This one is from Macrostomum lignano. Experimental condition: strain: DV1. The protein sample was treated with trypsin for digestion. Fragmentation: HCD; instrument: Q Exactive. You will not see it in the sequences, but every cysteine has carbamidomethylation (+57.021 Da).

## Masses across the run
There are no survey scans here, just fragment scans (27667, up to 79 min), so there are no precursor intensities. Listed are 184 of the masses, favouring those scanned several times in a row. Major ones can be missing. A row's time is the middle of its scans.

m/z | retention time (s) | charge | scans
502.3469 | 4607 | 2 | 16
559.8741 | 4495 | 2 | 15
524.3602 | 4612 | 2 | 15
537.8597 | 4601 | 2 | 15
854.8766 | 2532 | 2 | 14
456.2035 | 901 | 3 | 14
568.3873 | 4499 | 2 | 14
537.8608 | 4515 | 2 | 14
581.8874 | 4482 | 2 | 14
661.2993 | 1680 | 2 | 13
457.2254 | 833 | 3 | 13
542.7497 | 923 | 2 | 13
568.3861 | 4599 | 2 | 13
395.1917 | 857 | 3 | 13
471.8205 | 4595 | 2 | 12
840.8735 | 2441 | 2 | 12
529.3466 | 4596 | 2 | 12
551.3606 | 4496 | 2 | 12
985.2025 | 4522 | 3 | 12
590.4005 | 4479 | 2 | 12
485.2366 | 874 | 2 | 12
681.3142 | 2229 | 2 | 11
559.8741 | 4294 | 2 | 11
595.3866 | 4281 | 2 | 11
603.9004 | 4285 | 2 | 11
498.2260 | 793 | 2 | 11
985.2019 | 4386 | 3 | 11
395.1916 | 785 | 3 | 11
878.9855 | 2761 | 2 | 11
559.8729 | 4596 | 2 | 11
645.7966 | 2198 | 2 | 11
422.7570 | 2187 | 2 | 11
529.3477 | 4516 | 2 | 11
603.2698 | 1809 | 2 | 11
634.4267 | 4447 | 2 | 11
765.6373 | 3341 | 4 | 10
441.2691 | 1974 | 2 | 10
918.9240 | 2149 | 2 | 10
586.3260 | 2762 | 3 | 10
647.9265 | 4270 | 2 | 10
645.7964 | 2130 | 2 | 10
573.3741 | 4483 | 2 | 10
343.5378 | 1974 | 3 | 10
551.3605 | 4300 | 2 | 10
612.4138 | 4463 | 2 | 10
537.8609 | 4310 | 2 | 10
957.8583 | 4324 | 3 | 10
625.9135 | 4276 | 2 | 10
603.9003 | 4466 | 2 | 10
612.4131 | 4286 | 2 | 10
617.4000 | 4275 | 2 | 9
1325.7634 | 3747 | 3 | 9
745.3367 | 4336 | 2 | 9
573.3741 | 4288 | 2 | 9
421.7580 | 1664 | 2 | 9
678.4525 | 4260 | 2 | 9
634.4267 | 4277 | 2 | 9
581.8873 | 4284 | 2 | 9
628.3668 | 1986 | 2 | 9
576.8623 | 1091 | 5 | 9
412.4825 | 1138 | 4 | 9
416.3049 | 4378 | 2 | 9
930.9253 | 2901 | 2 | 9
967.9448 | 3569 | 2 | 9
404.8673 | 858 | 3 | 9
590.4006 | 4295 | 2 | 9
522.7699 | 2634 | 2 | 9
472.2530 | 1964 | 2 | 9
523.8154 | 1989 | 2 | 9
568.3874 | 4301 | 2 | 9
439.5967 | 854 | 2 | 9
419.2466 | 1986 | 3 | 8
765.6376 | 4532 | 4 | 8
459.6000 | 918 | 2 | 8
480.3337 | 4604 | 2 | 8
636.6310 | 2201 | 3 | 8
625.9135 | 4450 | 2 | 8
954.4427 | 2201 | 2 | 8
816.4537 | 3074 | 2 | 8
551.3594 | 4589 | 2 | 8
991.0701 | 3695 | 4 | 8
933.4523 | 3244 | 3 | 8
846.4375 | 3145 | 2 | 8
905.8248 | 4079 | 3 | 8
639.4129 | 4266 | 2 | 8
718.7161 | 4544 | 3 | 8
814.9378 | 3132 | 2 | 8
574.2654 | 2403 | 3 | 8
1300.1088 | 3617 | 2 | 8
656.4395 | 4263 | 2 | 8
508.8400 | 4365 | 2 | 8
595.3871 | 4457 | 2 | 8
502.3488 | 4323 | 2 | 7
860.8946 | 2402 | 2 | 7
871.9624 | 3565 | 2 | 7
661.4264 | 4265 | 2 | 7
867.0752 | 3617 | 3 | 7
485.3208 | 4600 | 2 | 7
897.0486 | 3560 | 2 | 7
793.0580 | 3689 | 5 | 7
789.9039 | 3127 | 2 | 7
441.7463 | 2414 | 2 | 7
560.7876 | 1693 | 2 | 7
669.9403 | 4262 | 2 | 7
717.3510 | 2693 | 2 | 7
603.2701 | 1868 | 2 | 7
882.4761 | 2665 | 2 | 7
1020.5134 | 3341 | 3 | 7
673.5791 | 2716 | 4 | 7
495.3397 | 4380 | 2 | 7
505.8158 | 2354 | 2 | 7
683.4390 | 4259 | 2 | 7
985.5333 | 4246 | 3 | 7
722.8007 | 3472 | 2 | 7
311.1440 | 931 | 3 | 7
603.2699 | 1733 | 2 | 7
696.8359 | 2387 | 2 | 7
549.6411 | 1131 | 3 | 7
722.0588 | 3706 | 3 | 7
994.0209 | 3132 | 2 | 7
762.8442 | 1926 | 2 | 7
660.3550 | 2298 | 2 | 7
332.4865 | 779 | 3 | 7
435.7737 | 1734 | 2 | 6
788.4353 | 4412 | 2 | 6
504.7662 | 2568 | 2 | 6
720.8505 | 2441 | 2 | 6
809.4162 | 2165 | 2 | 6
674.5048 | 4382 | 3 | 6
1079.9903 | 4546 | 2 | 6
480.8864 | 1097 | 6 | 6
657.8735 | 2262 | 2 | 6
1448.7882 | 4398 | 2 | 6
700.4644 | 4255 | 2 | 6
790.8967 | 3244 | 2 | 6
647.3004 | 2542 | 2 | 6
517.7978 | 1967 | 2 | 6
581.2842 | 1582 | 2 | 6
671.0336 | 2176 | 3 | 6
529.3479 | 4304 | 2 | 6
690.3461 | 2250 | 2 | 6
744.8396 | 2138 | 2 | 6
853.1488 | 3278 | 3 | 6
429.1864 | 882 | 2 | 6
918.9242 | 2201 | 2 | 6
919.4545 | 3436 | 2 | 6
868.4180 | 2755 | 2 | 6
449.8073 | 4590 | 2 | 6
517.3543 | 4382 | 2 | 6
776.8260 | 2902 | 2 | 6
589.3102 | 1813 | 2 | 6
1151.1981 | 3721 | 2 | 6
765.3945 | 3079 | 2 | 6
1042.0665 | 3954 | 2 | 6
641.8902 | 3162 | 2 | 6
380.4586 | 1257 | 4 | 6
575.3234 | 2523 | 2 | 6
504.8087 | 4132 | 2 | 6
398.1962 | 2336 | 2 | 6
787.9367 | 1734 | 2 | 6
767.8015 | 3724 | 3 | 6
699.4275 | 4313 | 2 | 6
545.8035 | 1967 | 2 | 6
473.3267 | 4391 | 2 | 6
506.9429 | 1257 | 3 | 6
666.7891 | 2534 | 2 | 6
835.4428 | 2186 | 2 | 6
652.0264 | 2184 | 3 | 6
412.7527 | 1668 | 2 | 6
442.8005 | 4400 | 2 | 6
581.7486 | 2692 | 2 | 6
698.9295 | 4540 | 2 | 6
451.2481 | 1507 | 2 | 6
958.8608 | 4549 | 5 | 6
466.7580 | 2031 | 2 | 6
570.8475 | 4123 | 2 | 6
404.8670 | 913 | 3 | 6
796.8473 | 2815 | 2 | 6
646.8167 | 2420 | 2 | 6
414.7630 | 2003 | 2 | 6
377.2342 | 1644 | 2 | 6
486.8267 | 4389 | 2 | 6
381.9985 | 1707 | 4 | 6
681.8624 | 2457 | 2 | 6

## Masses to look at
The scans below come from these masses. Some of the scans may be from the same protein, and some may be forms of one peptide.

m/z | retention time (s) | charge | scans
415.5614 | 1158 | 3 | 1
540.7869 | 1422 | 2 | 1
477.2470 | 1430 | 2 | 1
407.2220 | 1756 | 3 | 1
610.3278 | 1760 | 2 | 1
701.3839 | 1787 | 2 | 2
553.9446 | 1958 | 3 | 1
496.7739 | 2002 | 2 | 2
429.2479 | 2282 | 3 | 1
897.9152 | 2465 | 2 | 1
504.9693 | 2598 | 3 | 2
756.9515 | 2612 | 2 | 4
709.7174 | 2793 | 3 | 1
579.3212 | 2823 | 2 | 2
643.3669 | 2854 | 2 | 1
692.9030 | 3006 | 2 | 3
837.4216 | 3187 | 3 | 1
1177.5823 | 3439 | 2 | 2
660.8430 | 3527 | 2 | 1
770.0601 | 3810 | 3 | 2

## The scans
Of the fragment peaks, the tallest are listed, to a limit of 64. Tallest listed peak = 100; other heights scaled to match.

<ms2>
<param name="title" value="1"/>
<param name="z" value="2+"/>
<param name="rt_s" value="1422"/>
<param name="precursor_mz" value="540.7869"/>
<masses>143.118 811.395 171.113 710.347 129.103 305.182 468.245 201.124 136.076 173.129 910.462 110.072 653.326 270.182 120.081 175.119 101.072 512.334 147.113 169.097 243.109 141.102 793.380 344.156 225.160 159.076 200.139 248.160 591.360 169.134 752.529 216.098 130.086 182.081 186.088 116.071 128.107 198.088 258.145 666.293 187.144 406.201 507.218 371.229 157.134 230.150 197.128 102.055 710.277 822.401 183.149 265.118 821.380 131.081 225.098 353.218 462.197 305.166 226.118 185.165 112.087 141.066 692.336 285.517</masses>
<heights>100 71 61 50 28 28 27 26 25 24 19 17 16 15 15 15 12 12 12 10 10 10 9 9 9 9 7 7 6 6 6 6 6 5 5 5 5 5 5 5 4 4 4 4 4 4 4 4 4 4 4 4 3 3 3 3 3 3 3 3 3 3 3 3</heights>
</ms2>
Fragment ions: 147.11 is y_1 +K, 248.16 is y_2 +T, 305.18 is y_3 +G, 468.25 is y_4 +Y, 653.33 is y_6 +GQ, 710.35 is y_7 +G, 811.40 is y_8 +T, 406.20 is y_8++, 910.46 is y_9 +V, 171.11 is b_2 +GL, 270.18 is b_3 +V, 371.23 is b_4 +T, 129.10 is y_1-H2O, 130.09 is y_1-NH3, 230.15 is y_2-H2O, 692.34 is y_7-H2O, 793.38 is y_8-H2O, 353.22 is b_4-H2O, 143.12 is a_2, 131.08 is internal TG-CO, 141.07 is internal TG-H2O, 159.08 is internal TG, 173.13 is internal VT-CO, 186.09 is internal GQ, 198.09 is internal TGG-H2O, 201.12 is internal VT, 216.10 is internal TGG, 243.11 is internal GGQ, 258.15 is internal VTG, 344.16 is internal TGGQ, 101.07 is immonium Q, 136.08 is immonium Y
Shortlist: {"GLVTGGQYGTK": "90%", "GIVTGGQYGTK": "5%"}
Protein: Cathepsin B-like cysteine proteinase (A0A1I8GDM9)

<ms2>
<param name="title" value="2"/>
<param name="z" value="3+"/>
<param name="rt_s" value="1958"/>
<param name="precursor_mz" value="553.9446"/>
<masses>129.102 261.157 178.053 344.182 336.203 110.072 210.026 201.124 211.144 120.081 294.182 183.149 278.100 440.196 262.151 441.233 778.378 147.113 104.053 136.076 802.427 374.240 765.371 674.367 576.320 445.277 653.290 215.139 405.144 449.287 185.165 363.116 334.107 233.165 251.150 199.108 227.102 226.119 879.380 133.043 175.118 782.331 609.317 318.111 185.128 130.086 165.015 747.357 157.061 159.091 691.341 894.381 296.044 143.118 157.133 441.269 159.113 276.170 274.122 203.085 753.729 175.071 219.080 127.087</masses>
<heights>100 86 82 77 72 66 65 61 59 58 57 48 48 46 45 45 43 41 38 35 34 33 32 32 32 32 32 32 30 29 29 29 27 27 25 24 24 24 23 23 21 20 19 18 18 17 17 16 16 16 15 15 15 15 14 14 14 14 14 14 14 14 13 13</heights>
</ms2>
Fragment ions: 147.11 is y_1 +K, 261.16 is y_2 +N, 374.24 is y_3 +L, 445.28 is y_4 +A, 576.32 is y_5 +M, 691.34 is y_6 +D, 778.38 is y_7 +S, 336.20 is b_3 +VVH, 449.29 is b_4 +L, 609.32 is b_5 +C, 129.10 is y_1-H2O, 130.09 is y_1-NH3, 765.37 is b_7-H2O, 318.11 is internal DMA, 334.11 is internal SDM, 405.14 is internal SDMA, 104.05 is immonium M, 110.07 is immonium H, 133.04 is immonium C(cam)
Shortlist: {"VVHLCSSVSDMALNK": "99%"}
Protein: carbonyl reductase (NADPH) (A0A1I8HMV1)

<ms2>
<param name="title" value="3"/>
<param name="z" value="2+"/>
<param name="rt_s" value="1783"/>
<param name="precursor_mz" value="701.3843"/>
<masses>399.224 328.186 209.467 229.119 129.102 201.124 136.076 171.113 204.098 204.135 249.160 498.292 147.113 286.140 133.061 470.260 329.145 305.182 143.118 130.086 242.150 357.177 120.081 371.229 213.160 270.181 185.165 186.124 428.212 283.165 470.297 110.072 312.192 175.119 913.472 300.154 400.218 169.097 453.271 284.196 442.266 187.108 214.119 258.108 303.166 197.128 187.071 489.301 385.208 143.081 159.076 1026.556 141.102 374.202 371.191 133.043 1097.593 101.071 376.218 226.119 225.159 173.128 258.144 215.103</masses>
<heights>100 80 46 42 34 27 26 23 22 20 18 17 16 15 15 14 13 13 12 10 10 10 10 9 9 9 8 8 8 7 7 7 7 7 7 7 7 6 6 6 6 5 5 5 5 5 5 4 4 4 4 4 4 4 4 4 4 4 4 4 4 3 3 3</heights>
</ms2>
Fragment ions: 147.11 is y_1 +K, 204.14 is y_2 +G, 305.18 is y_3 +T, 376.22 is y_4 +A, 489.30 is y_5 +L, 214.12 is b_2 +VN, 329.15 is b_3 +D, 913.47 is b_8, 1026.56 is b_9 +L, 1097.59 is b_10 +A, 129.10 is y_1-H2O, 130.09 is y_1-NH3, 187.11 is y_2-NH3, 186.12 is a_2
Shortlist: {"VNDTIRVDLATGK": "85%"}
Protein: S4 RNA-binding domain-containing protein (A0A1I8J519)

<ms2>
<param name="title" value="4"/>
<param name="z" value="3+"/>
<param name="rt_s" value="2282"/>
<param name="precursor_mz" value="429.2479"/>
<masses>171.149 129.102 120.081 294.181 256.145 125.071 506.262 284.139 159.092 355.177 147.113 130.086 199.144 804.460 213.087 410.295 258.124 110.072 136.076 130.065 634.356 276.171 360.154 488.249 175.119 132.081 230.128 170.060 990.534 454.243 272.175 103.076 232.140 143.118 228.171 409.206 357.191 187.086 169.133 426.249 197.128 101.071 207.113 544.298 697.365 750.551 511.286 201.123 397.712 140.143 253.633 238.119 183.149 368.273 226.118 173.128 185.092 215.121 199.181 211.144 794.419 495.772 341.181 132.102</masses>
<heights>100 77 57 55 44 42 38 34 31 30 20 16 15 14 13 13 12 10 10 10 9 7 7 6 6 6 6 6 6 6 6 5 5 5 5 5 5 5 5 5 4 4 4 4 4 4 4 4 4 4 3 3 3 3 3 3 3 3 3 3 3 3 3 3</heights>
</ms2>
Fragment ions: 147.11 is y_1 +K, 294.18 is y_2 +F, 409.21 is y_3 +D, 506.26 is y_4 +P, 253.63 is y_4++, 634.36 is y_5 +K, 804.46 is y_7 +AV, 990.53 is y_8 +W, 495.77 is y_8++, 544.30 is y_9++ +P, 199.14 is b_2 +VV, 129.10 is y_1-H2O, 130.09 is y_1-NH3, 276.17 is y_2-H2O, 488.25 is y_4-H2O, 171.15 is a_2, 169.13 is internal VP-CO, 185.09 is internal PD-CO, 197.13 is internal VP, 213.09 is internal PD, 228.17 is internal VK, 230.13 is internal WA-CO, 256.15 is internal PW-CO, 258.12 is internal WA, 284.14 is internal PW, 341.18 is internal KPD, 355.18 is internal PWA, 357.19 is internal WAV, 360.15 is internal PDF, 454.24 is internal VPWA, 120.08 is immonium F, 159.09 is immonium W
Shortlist: {"VVPWAVKPDFK": "99%"}
Protein: carbonyl reductase (NADPH) (A0A1I8HMV1)

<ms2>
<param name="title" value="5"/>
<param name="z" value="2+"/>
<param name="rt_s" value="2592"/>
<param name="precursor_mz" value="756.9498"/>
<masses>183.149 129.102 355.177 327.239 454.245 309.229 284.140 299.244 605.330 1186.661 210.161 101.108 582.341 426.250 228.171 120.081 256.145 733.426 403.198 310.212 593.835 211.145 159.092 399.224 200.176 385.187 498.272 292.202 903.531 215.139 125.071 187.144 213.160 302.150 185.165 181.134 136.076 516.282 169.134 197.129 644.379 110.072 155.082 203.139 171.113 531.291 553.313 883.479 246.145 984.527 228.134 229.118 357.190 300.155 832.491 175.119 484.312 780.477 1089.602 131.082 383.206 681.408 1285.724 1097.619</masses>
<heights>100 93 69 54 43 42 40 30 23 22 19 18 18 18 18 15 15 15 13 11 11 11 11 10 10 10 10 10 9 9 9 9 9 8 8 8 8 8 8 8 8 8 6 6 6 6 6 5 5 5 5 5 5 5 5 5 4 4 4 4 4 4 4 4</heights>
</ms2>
Fragment ions: 203.14 is y_2 +IA, 605.33 is y_6, 733.43 is y_7 +K, 832.49 is y_8 +V, 903.53 is y_9 +A, 1089.60 is y_10 +W, 1186.66 is y_11 +P, 593.84 is y_11++, 1285.72 is y_12 +V, 228.17 is b_2 +KV, 327.24 is b_3 +V, 681.41 is b_6 +PWA, 780.48 is b_7 +V, 210.16 is b_2-H2O, 211.15 is b_2-NH3, 309.23 is b_3-H2O, 310.21 is b_3-NH3, 101.11 is a_1, 200.18 is a_2, 299.24 is a_3, 302.15 is internal PGF, 355.18 is internal PWA, 357.19 is internal WAV, 383.21 is internal VPW, 403.20 is internal PGFT, 454.25 is internal VPWA, 516.28 is internal PGFTI, 582.34 is internal PWAVK, 120.08 is immonium F, 159.09 is immonium W
Shortlist: {"KVVPWAVKPGFTIA": "99%"}
Protein: carbonyl reductase (NADPH) (A0A1I8HMV1)

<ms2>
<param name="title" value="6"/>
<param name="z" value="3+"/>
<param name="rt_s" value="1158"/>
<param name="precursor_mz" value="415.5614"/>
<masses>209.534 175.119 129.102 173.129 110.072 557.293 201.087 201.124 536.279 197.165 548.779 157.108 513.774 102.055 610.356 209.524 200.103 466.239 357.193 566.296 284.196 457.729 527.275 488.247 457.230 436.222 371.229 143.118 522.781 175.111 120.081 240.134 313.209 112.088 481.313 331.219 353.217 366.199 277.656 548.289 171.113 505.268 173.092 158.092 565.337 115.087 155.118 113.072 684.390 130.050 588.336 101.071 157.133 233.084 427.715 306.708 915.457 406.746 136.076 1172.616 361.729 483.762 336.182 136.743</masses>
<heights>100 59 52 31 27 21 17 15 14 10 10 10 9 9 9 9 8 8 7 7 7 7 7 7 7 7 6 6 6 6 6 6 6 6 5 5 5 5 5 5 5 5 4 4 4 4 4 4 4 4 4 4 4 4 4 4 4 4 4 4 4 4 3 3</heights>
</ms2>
Fragment ions: 175.12 is y_1 +R, 331.22 is y_2 +R, 366.20 is y_5++ +ERD, 466.24 is y_7++ +AE, 522.78 is y_8++ +I, 566.30 is y_9++ +S, 201.12 is b_2 +LS, 457.73 is b_8++, 157.11 is y_1-H2O, 158.09 is y_1-NH3, 313.21 is y_2-H2O, 357.19 is y_5-H2O++, 457.23 is y_7-H2O++, 513.77 is y_8-H2O++, 557.29 is y_9-H2O++, 527.28 is b_9-NH3++, 173.13 is a_2, 102.06 is immonium E, 112.09 is immonium R-NH3
Shortlist: {"LSIAEERDRR": "90%"}
Protein: S4 RNA-binding domain-containing protein (A0A1I8J519)

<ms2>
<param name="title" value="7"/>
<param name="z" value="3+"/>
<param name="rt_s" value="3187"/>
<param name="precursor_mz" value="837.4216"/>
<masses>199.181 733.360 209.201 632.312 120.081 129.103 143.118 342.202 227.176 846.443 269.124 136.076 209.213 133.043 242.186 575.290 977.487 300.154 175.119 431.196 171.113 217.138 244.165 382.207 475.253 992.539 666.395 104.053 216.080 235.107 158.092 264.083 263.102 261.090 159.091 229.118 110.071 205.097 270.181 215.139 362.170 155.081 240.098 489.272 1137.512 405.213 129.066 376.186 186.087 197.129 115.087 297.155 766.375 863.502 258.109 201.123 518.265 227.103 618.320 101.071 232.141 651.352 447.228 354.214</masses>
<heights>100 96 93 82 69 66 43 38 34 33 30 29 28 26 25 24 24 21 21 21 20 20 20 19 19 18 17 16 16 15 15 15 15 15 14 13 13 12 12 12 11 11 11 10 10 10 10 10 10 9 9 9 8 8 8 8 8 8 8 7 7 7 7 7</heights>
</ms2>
Fragment ions: 175.12 is y_1 +R, 232.14 is y_2 +G, 447.23 is y_4 +NT, 518.27 is y_5 +A, 575.29 is y_6 +G, 632.31 is y_7 +G, 733.36 is y_8 +T, 846.44 is y_9 +I, 977.49 is y_10 +M, 1137.51 is y_11 +C, 227.18 is b_2 +II, 342.20 is b_3 +D, 489.27 is b_4 +F, 863.50 is b_7 +VKF, 992.54 is b_8 +E, 158.09 is y_1-NH3, 199.18 is a_2, 101.07 is internal GA-CO, 129.07 is internal GA, 155.08 is internal PG, 186.09 is internal AN, 197.13 is internal IT-H2O, 201.12 is internal ID-CO, 215.14 is internal IT, 227.10 is internal EP, 229.12 is internal ID, 235.11 is internal DF-CO, 263.10 is internal DF, 269.12 is internal PGN, 362.17 is internal DFV, 376.19 is internal IDF, 382.21 is internal PGNL, 405.21 is internal KFE, 431.20 is internal FEPG, 475.25 is internal IDFV, 104.05 is immonium M, 120.08 is immonium F, 133.04 is immonium C(cam)
Shortlist: {"IIDFVKFEPGNLCMITGGANTGR": "99%"}
Protein: S4 RNA-binding domain-containing protein (A0A1I8J519)

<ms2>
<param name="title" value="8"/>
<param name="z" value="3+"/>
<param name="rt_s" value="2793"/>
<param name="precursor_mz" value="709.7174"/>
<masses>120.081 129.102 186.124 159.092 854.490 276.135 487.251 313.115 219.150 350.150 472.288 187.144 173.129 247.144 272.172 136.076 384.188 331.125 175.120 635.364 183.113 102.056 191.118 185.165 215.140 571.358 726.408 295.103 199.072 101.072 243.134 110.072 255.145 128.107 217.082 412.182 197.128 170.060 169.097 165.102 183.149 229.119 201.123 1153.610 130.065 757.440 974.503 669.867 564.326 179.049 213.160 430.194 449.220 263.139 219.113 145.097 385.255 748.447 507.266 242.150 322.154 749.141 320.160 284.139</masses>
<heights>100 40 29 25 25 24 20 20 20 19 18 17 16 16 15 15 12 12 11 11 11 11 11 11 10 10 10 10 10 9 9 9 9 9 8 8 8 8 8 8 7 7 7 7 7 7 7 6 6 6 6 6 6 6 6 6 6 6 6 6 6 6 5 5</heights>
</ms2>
Fragment ions: 175.12 is y_1 +R, 272.17 is y_2 +P, 385.26 is y_3 +L, 472.29 is y_4 +S, 571.36 is y_5 +V, 757.44 is y_6 +W, 854.49 is y_7 +P, 1153.61 is y_10 +GNQ, 669.87 is y_12++ +GK, 726.41 is y_13++ +I, 217.08 is b_2 +ES, 331.13 is b_3 +N, 430.19 is b_4 +V, 255.15 is y_2-NH3, 199.07 is b_2-H2O, 313.12 is b_3-H2O, 412.18 is b_4-H2O, 102.06 is a_1, 173.13 is internal SL-CO, 183.11 is internal SL-H2O, 185.17 is internal VI-CO, 186.12 is internal GK, 201.12 is internal SL, 213.16 is internal VI, 219.15 is internal VF-CO, 247.14 is internal VF, 284.14 is internal PW, 101.07 is immonium Q, 120.08 is immonium F, 159.09 is immonium W
Shortlist: {"ESNVFVIGKGNQPWVSLPR": "99%"}
Protein: S4 RNA-binding domain-containing protein (A0A1I8J519)

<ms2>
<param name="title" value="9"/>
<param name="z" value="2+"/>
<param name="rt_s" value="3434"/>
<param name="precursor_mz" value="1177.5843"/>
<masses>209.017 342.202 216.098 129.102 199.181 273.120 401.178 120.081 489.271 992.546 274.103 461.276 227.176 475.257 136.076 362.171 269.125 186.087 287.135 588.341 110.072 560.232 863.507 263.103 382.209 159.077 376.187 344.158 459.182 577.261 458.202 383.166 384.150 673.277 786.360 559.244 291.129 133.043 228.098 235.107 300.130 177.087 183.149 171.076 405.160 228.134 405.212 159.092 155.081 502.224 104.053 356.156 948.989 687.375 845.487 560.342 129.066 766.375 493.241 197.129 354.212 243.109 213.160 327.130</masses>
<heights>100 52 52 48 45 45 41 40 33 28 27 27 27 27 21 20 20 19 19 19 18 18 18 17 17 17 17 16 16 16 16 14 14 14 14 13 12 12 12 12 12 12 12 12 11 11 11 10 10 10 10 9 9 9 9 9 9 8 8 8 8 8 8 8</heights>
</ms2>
Relative to scan 7, the neutral mass is about 156.09 Da lighter. The peaks in common include scan 7's b_2, b_3, b_4, b_7 and b_8. Moved by the same mass: that scan's y_5 to 362.17 (y_4 here), y_8 to 577.26 (y_7 here).
Fragment ions: 177.09 is y_2 +TG, 291.13 is y_3 +N, 362.17 is y_4 +A, 577.26 is y_7 +TGG, 227.18 is b_2 +II, 342.20 is b_3 +D, 489.27 is b_4 +F, 588.34 is b_5 +V, 863.51 is b_7 +KF, 992.55 is b_8 +E, 687.38 is b_12++, 159.08 is y_2-H2O, 273.12 is y_3-H2O, 274.10 is y_3-NH3, 344.16 is y_4-H2O, 401.18 is y_5-H2O, 458.20 is y_6-H2O, 459.18 is y_6-NH3, 559.24 is y_7-H2O, 560.23 is y_7-NH3, 845.49 is b_7-H2O, 199.18 is a_2, 461.28 is a_4, 560.34 is a_5, 129.07 is internal GA, 155.08 is internal PG, 186.09 is internal AN, 216.10 is internal NT, 228.13 is internal NL, 235.11 is internal DF-CO, 243.11 is internal GAN, 263.10 is internal DF, 269.13 is internal PGN, 287.14 is internal ANT, 300.13 is internal GGAN, 376.19 is internal IDF, 382.21 is internal PGNL, 405.16 is internal LCM, 405.21 is internal KFE, 475.26 is internal IDFV, 673.28 is internal PGNLCM, 104.05 is immonium M, 120.08 is immonium F, 133.04 is immonium C(cam)
Shortlist: {"IIDFVKFEPGNLCMITGGANTG": "99%"}
Protein: S4 RNA-binding domain-containing protein (A0A1I8J519)

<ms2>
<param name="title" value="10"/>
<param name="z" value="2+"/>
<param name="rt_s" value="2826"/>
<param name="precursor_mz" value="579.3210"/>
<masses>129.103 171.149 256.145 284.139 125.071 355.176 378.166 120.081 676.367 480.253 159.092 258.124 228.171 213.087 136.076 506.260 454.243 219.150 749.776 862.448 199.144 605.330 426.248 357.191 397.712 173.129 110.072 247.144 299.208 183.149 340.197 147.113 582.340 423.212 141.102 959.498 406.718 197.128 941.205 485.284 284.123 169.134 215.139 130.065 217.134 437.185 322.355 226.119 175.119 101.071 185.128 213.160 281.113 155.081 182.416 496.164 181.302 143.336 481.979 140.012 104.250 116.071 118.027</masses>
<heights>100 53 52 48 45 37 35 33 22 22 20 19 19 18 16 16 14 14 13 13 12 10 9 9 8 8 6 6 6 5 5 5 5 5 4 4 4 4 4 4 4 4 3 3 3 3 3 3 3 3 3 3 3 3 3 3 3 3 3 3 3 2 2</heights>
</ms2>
Relative to scan 4, the neutral mass is about 128.09 Da lighter. Shared peaks include that scan's b_2. Shifted by that mass: that scan's y_3 to 281.11 (y_2 here), y_4 to 378.17 (y_3 here), y_5 to 506.26 (y_4 here), y_7 to 676.37 (y_6 here), y_8 to 862.45 (y_7 here).
Fragment ions: 281.11 is y_2 +DF, 378.17 is y_3 +P, 506.26 is y_4 +K, 605.33 is y_5 +V, 676.37 is y_6 +A, 862.45 is y_7 +W, 959.50 is y_8 +P, 480.25 is y_8++, 199.14 is b_2 +VV, 423.21 is y_7-NH3++, 171.15 is a_2, 299.21 is internal AVK, 355.18 is internal PWA, 357.19 is internal WAV, 454.24 is internal VPWA, 485.28 is internal WAVK, 582.34 is internal PWAVK, 120.08 is immonium F, 159.09 is immonium W
Shortlist: {"VVPWAVKPDF": "99%"}
Protein: carbonyl reductase (NADPH) (A0A1I8HMV1)

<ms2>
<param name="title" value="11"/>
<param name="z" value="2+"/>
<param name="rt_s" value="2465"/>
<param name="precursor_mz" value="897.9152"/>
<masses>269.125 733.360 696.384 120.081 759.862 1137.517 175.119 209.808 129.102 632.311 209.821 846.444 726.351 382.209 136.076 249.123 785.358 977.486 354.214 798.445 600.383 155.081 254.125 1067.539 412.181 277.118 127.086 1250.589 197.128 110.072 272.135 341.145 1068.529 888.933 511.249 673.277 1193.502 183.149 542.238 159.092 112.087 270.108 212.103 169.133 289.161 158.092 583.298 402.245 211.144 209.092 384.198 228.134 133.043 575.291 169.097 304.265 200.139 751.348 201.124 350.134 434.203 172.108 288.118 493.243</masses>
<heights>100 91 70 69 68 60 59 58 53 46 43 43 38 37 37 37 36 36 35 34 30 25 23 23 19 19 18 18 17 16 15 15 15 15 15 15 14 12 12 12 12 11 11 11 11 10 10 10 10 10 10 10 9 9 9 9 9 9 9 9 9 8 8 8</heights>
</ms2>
Compared with scan 7, the neutral mass is about 715.43 Da lighter. Recurring here: that scan's y_1, y_6, y_7, y_8, y_9, y_10 and y_11. Moved by the same mass: scan 7's b_8 to 277.12 (b_2 here).
Fragment ions: 175.12 is y_1 +R, 575.29 is y_6, 632.31 is y_7 +G, 733.36 is y_8 +T, 846.44 is y_9 +I, 977.49 is y_10 +M, 1137.52 is y_11 +C, 1250.59 is y_12 +L, 759.86 is y_15++ +PGN, 277.12 is b_2 +FE, 158.09 is y_1-NH3, 751.35 is y_15-NH3++, 249.12 is a_2, 269.13 is internal PGN, 382.21 is internal PGNL, 542.24 is internal PGNLC, 673.28 is internal PGNLCM, 112.09 is immonium R-NH3, 120.08 is immonium F, 133.04 is immonium C(cam)
Shortlist: {"FEPGNLCMITGGANTGR": "99%"}
Protein: S4 RNA-binding domain-containing protein (A0A1I8J519)

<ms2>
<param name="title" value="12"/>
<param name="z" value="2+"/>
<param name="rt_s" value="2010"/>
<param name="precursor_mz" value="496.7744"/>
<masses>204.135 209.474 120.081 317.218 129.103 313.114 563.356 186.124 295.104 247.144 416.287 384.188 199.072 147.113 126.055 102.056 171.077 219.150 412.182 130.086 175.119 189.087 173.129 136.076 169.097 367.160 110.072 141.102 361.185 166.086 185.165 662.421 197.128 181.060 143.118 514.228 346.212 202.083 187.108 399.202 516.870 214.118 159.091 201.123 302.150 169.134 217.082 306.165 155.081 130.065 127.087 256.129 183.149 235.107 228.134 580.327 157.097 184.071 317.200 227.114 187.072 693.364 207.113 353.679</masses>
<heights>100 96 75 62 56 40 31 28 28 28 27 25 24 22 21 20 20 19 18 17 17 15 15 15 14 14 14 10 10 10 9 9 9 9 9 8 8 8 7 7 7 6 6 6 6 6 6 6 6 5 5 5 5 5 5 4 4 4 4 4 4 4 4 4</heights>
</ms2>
Fragment ions: 147.11 is y_1 +K, 204.14 is y_2 +G, 317.22 is y_3 +I, 416.29 is y_4 +V, 563.36 is y_5 +F, 662.42 is y_6 +V, 217.08 is b_2 +ES, 129.10 is y_1-H2O, 130.09 is y_1-NH3, 186.12 is y_2-H2O, 187.11 is y_2-NH3, 199.07 is b_2-H2O, 313.11 is b_3-H2O, 412.18 is b_4-H2O, 102.06 is a_1, 189.09 is a_2, 184.07 is internal SN-H2O, 202.08 is internal SN, 214.12 is internal NV, 219.15 is internal VF-CO, 247.14 is internal VF, 346.21 is internal VFV, 361.19 is internal NVF, 120.08 is immonium F
Shortlist: {"ESNVFVIGK": "99%"}
Protein: S4 RNA-binding domain-containing protein (A0A1I8J519)

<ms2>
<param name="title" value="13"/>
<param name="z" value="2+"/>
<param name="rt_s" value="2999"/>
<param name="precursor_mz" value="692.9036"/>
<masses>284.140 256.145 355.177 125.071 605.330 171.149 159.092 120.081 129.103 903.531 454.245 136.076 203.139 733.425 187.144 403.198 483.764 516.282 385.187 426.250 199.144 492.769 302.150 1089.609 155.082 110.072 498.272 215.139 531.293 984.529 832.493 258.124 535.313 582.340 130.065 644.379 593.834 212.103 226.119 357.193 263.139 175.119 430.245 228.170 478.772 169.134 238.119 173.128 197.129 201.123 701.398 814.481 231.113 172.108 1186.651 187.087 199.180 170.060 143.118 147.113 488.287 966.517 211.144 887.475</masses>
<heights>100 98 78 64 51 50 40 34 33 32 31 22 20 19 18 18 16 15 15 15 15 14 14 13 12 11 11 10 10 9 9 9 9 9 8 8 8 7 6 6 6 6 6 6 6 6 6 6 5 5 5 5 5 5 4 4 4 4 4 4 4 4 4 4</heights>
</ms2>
Against scan 5, this peptide measures about 128.09 Da lighter. Shared peaks include scan 5's y_2, y_6, y_7, y_8, y_9, y_10 and y_11++. Moved by the same mass: scan 5's b_3 to 199.14 (b_2 here).
Fragment ions: 203.14 is y_2 +IA, 605.33 is y_6, 733.43 is y_7 +K, 832.49 is y_8 +V, 903.53 is y_9 +A, 1089.61 is y_10 +W, 593.83 is y_11++ +P, 199.14 is b_2 +VV, 814.48 is y_8-H2O, 171.15 is a_2, 302.15 is internal PGF, 355.18 is internal PWA, 357.19 is internal WAV, 403.20 is internal PGFT, 430.25 is internal KPGF, 454.25 is internal VPWA, 516.28 is internal PGFTI, 582.34 is internal PWAVK, 120.08 is immonium F, 159.09 is immonium W
Shortlist: {"VVPWAVKPGFTIA": "99%"}
Protein: carbonyl reductase (NADPH) (A0A1I8HMV1)

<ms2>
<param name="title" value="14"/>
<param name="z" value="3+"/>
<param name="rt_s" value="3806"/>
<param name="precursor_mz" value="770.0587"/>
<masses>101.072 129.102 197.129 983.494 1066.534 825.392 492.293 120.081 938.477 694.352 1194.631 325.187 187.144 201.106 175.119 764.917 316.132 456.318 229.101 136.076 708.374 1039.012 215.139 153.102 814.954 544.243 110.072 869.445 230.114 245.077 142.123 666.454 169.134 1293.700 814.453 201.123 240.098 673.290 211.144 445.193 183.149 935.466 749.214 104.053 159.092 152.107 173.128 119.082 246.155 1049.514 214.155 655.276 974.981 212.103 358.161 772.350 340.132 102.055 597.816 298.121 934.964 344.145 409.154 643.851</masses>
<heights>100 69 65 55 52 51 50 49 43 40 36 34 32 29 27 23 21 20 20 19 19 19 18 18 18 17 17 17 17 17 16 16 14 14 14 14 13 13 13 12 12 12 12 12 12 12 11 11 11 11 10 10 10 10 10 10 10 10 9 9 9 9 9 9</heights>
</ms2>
Fragment ions: 175.12 is y_1 +R, 246.16 is y_2 +A, 492.29 is y_4 +FV, 694.35 is y_6 +SD, 825.39 is y_7 +M, 938.48 is y_8 +L, 1066.53 is y_9 +Q, 1194.63 is y_10 +K, 597.82 is y_10++, 1293.70 is y_11 +V, 869.45 is y_15++, 934.96 is y_16++ +M, 983.49 is y_17++ +P, 215.14 is b_2 +LT, 1049.51 is y_9-NH3, 974.98 is y_17-NH3++, 1039.01 is y_18-NH3++, 197.13 is b_2-H2O, 325.19 is b_3-H2O, 187.14 is a_2, 173.13 is internal SL-CO, 201.11 is internal PM-CO, 201.12 is internal SL, 212.10 is internal TQ-H2O, 229.10 is internal PM, 230.11 is internal TQ, 245.08 is internal DE, 298.12 is internal PMS-H2O, 316.13 is internal PMS, 344.15 is internal DEV, 358.16 is internal LDE, 445.19 is internal SLDE, 544.24 is internal PMSLD, 673.29 is internal PMSLDE, 101.07 is immonium Q, 102.06 is immonium E, 104.05 is immonium M, 120.08 is immonium F, 935.47 is y_16++ iso1
Shortlist: {"LTQPMSLDEVKQLMSDFVAR": "99%"}
Protein: carbonyl reductase (NADPH) (A0A1I8HMV1)

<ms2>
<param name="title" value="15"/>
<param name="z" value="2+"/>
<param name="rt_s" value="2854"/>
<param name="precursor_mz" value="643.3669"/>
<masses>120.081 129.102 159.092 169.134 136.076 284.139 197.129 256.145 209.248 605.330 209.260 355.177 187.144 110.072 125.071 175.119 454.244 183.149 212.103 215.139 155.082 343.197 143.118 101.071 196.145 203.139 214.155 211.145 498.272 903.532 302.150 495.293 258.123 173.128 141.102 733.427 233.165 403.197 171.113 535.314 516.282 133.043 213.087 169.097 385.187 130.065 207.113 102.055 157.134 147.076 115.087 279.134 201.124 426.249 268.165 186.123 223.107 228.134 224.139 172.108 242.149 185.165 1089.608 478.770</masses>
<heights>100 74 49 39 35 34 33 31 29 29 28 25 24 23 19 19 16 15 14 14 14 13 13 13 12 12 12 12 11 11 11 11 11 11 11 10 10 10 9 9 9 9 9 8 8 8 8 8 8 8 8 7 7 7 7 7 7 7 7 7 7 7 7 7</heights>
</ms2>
Relative to scan 13, this peptide measures about 99.07 Da lighter. The peaks in common include that scan's y_2, y_6, y_7, y_9 and y_10.
Fragment ions: 203.14 is y_2 +IA, 605.33 is y_6, 733.43 is y_7 +K, 903.53 is y_9 +AV, 1089.61 is y_10 +W, 197.13 is b_2 +VP, 454.24 is b_4 +WA, 169.13 is a_2, 426.25 is a_4, 302.15 is internal PGF, 355.18 is internal PWA, 403.20 is internal PGFT, 516.28 is internal PGFTI, 120.08 is immonium F, 159.09 is immonium W
Shortlist: {"VPWAVKPGFTIA": "70%"}
Protein: carbonyl reductase (NADPH) (A0A1I8HMV1), if the peptide is right

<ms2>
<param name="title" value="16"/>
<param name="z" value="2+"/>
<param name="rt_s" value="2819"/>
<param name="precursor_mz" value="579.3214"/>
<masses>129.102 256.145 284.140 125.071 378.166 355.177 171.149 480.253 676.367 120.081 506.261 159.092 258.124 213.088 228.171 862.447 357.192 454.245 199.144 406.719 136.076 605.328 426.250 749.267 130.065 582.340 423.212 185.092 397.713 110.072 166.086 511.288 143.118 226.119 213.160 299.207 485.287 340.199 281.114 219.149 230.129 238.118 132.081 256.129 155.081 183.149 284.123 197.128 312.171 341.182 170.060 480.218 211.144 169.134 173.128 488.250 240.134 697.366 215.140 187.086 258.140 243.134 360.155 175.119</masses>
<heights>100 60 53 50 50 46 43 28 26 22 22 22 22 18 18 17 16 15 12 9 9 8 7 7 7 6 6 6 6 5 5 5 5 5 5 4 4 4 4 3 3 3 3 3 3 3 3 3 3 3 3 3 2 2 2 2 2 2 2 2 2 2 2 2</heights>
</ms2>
Same precursor as scan 10 and at about the same time. Recurring here: scan 10's b_2, y_2, y_3, y_4, y_5, y_6, y_7 and y_8++.
Fragment ions: 166.09 is y_1 +F, 281.11 is y_2 +D, 378.17 is y_3 +P, 506.26 is y_4 +K, 605.33 is y_5 +V, 676.37 is y_6 +A, 862.45 is y_7 +W, 480.25 is y_8++ +P, 199.14 is b_2 +VV, 360.16 is y_3-H2O, 488.25 is y_4-H2O, 423.21 is y_7-NH3++, 171.15 is a_2, 299.21 is internal AVK, 341.18 is internal KPD, 355.18 is internal PWA, 357.19 is internal WAV, 454.25 is internal VPWA, 485.29 is internal WAVK, 582.34 is internal PWAVK, 120.08 is immonium F, 159.09 is immonium W
Shortlist: {"VVPWAVKPDF": "99%"}
Protein: carbonyl reductase (NADPH) (A0A1I8HMV1)

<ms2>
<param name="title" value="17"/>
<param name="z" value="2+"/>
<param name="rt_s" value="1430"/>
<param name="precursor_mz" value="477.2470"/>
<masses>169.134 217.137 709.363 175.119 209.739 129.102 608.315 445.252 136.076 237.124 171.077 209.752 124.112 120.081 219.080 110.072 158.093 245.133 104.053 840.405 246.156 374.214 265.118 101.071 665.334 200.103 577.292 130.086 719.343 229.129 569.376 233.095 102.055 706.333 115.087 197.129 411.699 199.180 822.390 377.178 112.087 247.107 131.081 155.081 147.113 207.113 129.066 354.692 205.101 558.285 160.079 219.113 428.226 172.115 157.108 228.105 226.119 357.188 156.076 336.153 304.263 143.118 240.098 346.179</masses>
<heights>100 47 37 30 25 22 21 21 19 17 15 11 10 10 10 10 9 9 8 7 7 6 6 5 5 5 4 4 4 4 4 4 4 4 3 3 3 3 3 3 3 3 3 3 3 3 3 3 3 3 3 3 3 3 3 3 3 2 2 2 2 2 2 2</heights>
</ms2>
Fragment ions: 175.12 is y_1 +R, 246.16 is y_2 +A, 374.21 is y_3 +Q, 445.25 is y_4 +A, 608.32 is y_5 +Y, 709.36 is y_6 +T, 840.41 is y_7 +M, 245.13 is b_2 +LM, 346.18 is b_3 +T, 157.11 is y_1-H2O, 158.09 is y_1-NH3, 229.13 is y_2-NH3, 357.19 is y_3-NH3, 428.23 is y_4-NH3, 822.39 is y_7-H2O, 411.70 is y_7-H2O++, 217.14 is a_2, 200.10 is internal AQ, 205.10 is internal MT-CO, 233.10 is internal MT, 237.12 is internal TY-CO, 247.11 is internal TY-H2O, 265.12 is internal TY, 336.15 is internal TYA, 101.07 is immonium Q, 104.05 is immonium M, 112.09 is immonium R-NH3, 136.08 is immonium Y
Shortlist: {"LMTYAQAR": "99%"}
Protein: carbonyl reductase (NADPH) (A0A1I8HMV1)

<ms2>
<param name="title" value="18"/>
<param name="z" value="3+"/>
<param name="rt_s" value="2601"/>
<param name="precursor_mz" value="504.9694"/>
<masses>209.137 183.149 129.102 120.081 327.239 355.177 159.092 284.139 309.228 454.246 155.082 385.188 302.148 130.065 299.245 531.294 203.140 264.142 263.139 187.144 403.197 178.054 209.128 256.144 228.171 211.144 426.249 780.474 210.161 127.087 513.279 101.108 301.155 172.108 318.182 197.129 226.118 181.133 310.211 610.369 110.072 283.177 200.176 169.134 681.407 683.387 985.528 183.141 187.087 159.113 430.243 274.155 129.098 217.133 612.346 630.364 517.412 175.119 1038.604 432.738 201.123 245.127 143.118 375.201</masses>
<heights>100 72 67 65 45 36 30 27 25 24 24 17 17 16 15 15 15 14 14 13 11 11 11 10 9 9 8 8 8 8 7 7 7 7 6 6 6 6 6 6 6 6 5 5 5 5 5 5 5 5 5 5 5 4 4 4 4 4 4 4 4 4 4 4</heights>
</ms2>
Same neutral mass as scan 5, in a different charge state and at about the same time. Recurring here: scan 5's b_2, b_3, b_6, b_7 and y_2.
Fragment ions: 203.14 is y_2 +IA, 228.17 is b_2 +KV, 327.24 is b_3 +V, 610.37 is b_5 +PW, 681.41 is b_6 +A, 780.47 is b_7 +V, 210.16 is b_2-H2O, 211.14 is b_2-NH3, 309.23 is b_3-H2O, 310.21 is b_3-NH3, 101.11 is a_1, 200.18 is a_2, 299.25 is a_3, 283.18 is internal KPG, 302.15 is internal PGF, 355.18 is internal PWA, 403.20 is internal PGFT, 430.24 is internal KPGF, 454.25 is internal VPWA, 120.08 is immonium F, 159.09 is immonium W
Shortlist: {"KVVPWAVKPGFTIA": "90%"}
Protein: carbonyl reductase (NADPH) (A0A1I8HMV1)

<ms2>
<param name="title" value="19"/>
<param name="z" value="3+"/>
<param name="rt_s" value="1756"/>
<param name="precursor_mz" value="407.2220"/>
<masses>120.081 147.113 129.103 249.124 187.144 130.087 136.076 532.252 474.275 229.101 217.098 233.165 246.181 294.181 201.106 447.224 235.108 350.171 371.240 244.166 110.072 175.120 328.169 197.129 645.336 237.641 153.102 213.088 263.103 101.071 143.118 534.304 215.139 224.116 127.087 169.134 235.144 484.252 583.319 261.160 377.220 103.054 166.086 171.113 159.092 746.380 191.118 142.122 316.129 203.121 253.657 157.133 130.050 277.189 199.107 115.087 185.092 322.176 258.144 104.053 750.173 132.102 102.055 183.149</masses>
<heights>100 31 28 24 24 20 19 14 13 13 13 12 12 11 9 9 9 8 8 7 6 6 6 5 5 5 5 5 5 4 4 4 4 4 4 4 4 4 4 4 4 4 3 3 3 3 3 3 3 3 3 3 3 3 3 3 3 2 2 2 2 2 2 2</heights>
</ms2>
Fragment ions: 147.11 is y_1 +K, 246.18 is y_2 +V, 377.22 is y_3 +M, 474.28 is y_4 +P, 237.64 is y_4++, 215.14 is b_2 +TI, 371.24 is b_3 +R, 534.30 is b_4 +Y, 746.38 is b_6 +PD, 129.10 is y_1-H2O, 130.09 is y_1-NH3, 197.13 is b_2-H2O, 187.14 is a_2, 328.17 is internal PMV, 532.25 is internal RYPD, 104.05 is immonium M, 136.08 is immonium Y
Shortlist: {"TIRYPDPMVK": "99%"}
Protein: S4 RNA-binding domain-containing protein (A0A1I8J519)

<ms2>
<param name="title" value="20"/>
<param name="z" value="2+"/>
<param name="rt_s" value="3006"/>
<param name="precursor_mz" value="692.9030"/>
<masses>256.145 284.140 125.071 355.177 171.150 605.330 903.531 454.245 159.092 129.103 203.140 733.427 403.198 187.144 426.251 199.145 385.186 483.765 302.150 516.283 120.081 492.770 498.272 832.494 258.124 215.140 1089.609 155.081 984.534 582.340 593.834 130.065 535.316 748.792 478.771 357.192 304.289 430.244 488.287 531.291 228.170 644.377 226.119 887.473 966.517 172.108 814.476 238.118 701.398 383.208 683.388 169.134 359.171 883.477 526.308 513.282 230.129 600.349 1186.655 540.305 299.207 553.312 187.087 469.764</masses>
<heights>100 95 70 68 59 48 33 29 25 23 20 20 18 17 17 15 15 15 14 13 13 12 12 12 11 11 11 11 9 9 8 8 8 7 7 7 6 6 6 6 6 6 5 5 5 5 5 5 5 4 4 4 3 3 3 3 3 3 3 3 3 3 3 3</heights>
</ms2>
Same precursor as scan 13 and at about the same time. The peaks in common include that scan's b_2, y_2, y_6, y_7, y_8, y_9, y_10 and y_11++.
Fragment ions: 203.14 is y_2 +IA, 605.33 is y_6, 733.43 is y_7 +K, 832.49 is y_8 +V, 903.53 is y_9 +A, 1089.61 is y_10 +W, 1186.66 is y_11 +P, 593.83 is y_11++, 199.15 is b_2 +VV, 553.31 is b_5 +PWA, 814.48 is y_8-H2O, 171.15 is a_2, 299.21 is internal AVK, 302.15 is internal PGF, 355.18 is internal PWA, 357.19 is internal WAV, 383.21 is internal VPW, 403.20 is internal PGFT, 430.24 is internal KPGF, 454.25 is internal VPWA, 516.28 is internal PGFTI, 582.34 is internal PWAVK, 120.08 is immonium F, 159.09 is immonium W
Shortlist: {"VVPWAVKPGFTIA": "99%"}
Protein: carbonyl reductase (NADPH) (A0A1I8HMV1)

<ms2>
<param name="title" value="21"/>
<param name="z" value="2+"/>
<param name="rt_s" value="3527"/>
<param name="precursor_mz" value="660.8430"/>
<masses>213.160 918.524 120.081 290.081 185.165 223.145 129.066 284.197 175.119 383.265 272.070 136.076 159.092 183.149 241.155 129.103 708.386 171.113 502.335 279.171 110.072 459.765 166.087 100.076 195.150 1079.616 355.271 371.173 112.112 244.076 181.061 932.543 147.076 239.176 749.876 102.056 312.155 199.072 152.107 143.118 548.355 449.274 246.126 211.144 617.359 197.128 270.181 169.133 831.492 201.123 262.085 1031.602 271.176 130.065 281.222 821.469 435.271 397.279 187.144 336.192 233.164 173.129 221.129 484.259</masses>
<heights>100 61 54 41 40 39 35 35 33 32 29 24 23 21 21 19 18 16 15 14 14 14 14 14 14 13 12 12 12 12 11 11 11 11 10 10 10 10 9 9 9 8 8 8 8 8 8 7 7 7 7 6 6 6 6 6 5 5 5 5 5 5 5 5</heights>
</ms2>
Fragment ions: 175.12 is y_1 +R, 435.27 is y_3 +FL, 548.36 is y_4 +L, 708.39 is y_5 +C, 821.47 is y_6 +L, 918.52 is y_7 +P, 459.77 is y_7++, 1031.60 is y_8 +L, 290.08 is b_2 +EC, 271.18 is y_2-NH3, 272.07 is b_2-H2O, 102.06 is a_1, 262.09 is a_2, 371.17 is internal CLP, 484.26 is internal CLPL, 120.08 is immonium F
Shortlist: {"ECLPLCLFLR": "99%"}
Protein: S4 RNA-binding domain-containing protein (A0A1I8J519)

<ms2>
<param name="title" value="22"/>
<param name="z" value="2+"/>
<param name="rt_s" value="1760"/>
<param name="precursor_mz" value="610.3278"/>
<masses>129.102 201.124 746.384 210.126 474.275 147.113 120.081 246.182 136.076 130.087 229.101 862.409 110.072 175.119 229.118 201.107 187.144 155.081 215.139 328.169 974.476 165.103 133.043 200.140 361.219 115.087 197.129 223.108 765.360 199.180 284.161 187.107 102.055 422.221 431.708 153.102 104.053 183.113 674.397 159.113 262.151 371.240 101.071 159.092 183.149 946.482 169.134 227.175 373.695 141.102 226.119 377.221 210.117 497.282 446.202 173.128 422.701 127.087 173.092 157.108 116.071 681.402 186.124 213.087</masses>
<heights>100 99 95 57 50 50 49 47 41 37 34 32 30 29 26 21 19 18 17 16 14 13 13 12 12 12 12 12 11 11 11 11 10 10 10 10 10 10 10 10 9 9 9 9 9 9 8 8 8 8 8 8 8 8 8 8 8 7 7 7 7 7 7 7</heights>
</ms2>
The same neutral mass as scan 19, at another charge and at about the same time. Recurring here: that scan's b_2, b_3, b_6, y_1, y_2, y_3 and y_4.
Fragment ions: 147.11 is y_1 +K, 246.18 is y_2 +V, 377.22 is y_3 +M, 474.28 is y_4 +P, 215.14 is b_2 +TI, 371.24 is b_3 +R, 746.38 is b_6 +YPD, 373.70 is b_6++, 422.22 is b_7++ +P, 974.48 is b_8 +M, 129.10 is y_1-H2O, 130.09 is y_1-NH3, 197.13 is b_2-H2O, 187.14 is a_2, 946.48 is a_8, 328.17 is internal PMV, 104.05 is immonium M, 136.08 is immonium Y
Shortlist: {"TIRYPDPMVK": "99%"}
Protein: S4 RNA-binding domain-containing protein (A0A1I8J519)

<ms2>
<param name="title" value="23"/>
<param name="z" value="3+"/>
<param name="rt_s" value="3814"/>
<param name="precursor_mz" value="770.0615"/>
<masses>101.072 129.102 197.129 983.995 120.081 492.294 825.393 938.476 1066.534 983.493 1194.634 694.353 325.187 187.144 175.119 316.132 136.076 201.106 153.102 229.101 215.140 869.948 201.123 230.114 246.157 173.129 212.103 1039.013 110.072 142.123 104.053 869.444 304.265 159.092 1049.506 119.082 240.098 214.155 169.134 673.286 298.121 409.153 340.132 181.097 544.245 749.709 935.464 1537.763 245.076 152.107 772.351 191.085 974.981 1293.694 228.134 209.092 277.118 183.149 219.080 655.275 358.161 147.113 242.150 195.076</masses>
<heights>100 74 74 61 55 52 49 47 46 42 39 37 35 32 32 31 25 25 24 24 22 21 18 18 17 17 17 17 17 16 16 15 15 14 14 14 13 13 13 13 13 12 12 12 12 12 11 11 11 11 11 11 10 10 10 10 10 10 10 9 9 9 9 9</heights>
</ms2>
Same precursor as scan 14 and at about the same time. Shared peaks include scan 14's y_6, y_7, y_8, y_9, y_10, y_11, y_15++ and y_17++.
Fragment ions: 175.12 is y_1 +R, 246.16 is y_2 +A, 492.29 is y_4 +FV, 694.35 is y_6 +SD, 825.39 is y_7 +M, 938.48 is y_8 +L, 1066.53 is y_9 +Q, 1194.63 is y_10 +K, 1293.69 is y_11 +V, 1537.76 is y_13 +DE, 869.44 is y_15++ +SL, 983.49 is y_17++ +PM, 215.14 is b_2 +LT, 1049.51 is y_9-NH3, 974.98 is y_17-NH3++, 1039.01 is y_18-NH3++, 197.13 is b_2-H2O, 325.19 is b_3-H2O, 187.14 is a_2, 173.13 is internal SL-CO, 191.09 is internal MS-CO, 201.11 is internal PM-CO, 201.12 is internal SL, 212.10 is internal TQ-H2O, 214.16 is internal QL-CO, 219.08 is internal MS, 229.10 is internal PM, 230.11 is internal TQ, 242.15 is internal QL, 245.08 is internal DE, 298.12 is internal PMS-H2O, 316.13 is internal PMS, 358.16 is internal LDE, 544.25 is internal PMSLD, 673.29 is internal PMSLDE, 101.07 is immonium Q, 104.05 is immonium M, 120.08 is immonium F, 869.95 is y_15++ iso1, 984.00 is y_17++ iso1
Shortlist: {"LTQPMSLDEVKQLMSDFVAR": "99%"}
Protein: carbonyl reductase (NADPH) (A0A1I8HMV1)

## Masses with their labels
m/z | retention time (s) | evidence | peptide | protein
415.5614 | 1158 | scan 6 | LSIAEERDRR | S4 RNA-binding domain-containing protein (A0A1I8J519)
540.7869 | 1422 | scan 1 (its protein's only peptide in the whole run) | GLVTGGQYGTK | Cathepsin B-like cysteine proteinase (A0A1I8GDM9) (rests on one peptide)
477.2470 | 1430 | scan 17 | LMTYAQAR | carbonyl reductase (NADPH) (A0A1I8HMV1)
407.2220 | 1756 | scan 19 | TIRYPDPMVK | S4 RNA-binding domain-containing protein (A0A1I8J519)
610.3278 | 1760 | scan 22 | TIRYPDPMVK | S4 RNA-binding domain-containing protein (A0A1I8J519)
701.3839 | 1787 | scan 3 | VNDTIRVDLATGK | S4 RNA-binding domain-containing protein (A0A1I8J519)
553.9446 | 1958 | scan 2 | VVHLCSSVSDMALNK | carbonyl reductase (NADPH) (A0A1I8HMV1)
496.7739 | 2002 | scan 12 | ESNVFVIGK | S4 RNA-binding domain-containing protein (A0A1I8J519)
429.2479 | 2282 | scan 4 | VVPWAVKPDFK | carbonyl reductase (NADPH) (A0A1I8HMV1)
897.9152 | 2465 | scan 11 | FEPGNLCMITGGANTGR | S4 RNA-binding domain-containing protein (A0A1I8J519)
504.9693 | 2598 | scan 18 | KVVPWAVKPGFTIA | carbonyl reductase (NADPH) (A0A1I8HMV1)
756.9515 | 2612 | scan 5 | KVVPWAVKPGFTIA | carbonyl reductase (NADPH) (A0A1I8HMV1)
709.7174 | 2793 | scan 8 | ESNVFVIGKGNQPWVSLPR | S4 RNA-binding domain-containing protein (A0A1I8J519)
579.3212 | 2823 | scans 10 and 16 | VVPWAVKPDF | carbonyl reductase (NADPH) (A0A1I8HMV1)
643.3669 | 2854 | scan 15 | VPWAVKPGFTIA (uncertain) | carbonyl reductase (NADPH) (A0A1I8HMV1), if the peptide is right
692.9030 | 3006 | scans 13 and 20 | VVPWAVKPGFTIA | carbonyl reductase (NADPH) (A0A1I8HMV1)
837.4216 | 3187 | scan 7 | IIDFVKFEPGNLCMITGGANTGR | S4 RNA-binding domain-containing protein (A0A1I8J519)
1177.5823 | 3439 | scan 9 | IIDFVKFEPGNLCMITGGANTG | S4 RNA-binding domain-containing protein (A0A1I8J519)
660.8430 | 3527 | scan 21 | ECLPLCLFLR | S4 RNA-binding domain-containing protein (A0A1I8J519)
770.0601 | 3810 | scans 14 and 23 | LTQPMSLDEVKQLMSDFVAR | carbonyl reductase (NADPH) (A0A1I8HMV1)

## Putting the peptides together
- Scans 2, 4, 5, 10, 13, 14, 16, 17, 18, 20 and 23: 7 peptides of carbonyl reductase (NADPH) (A0A1I8HMV1). These scans cover residues 137-151, 160-179, 204-211, 271-281 and 554-567 of its 567 residues. Scan 15 may belong here too.
- Scans 3, 6, 7, 8, 9, 11, 12, 19, 21 and 22: 9 peptides of S4 RNA-binding domain-containing protein (A0A1I8J519). These scans cover residues 346-355, 452-497, 527-545 and 551-560 of its 794 residues.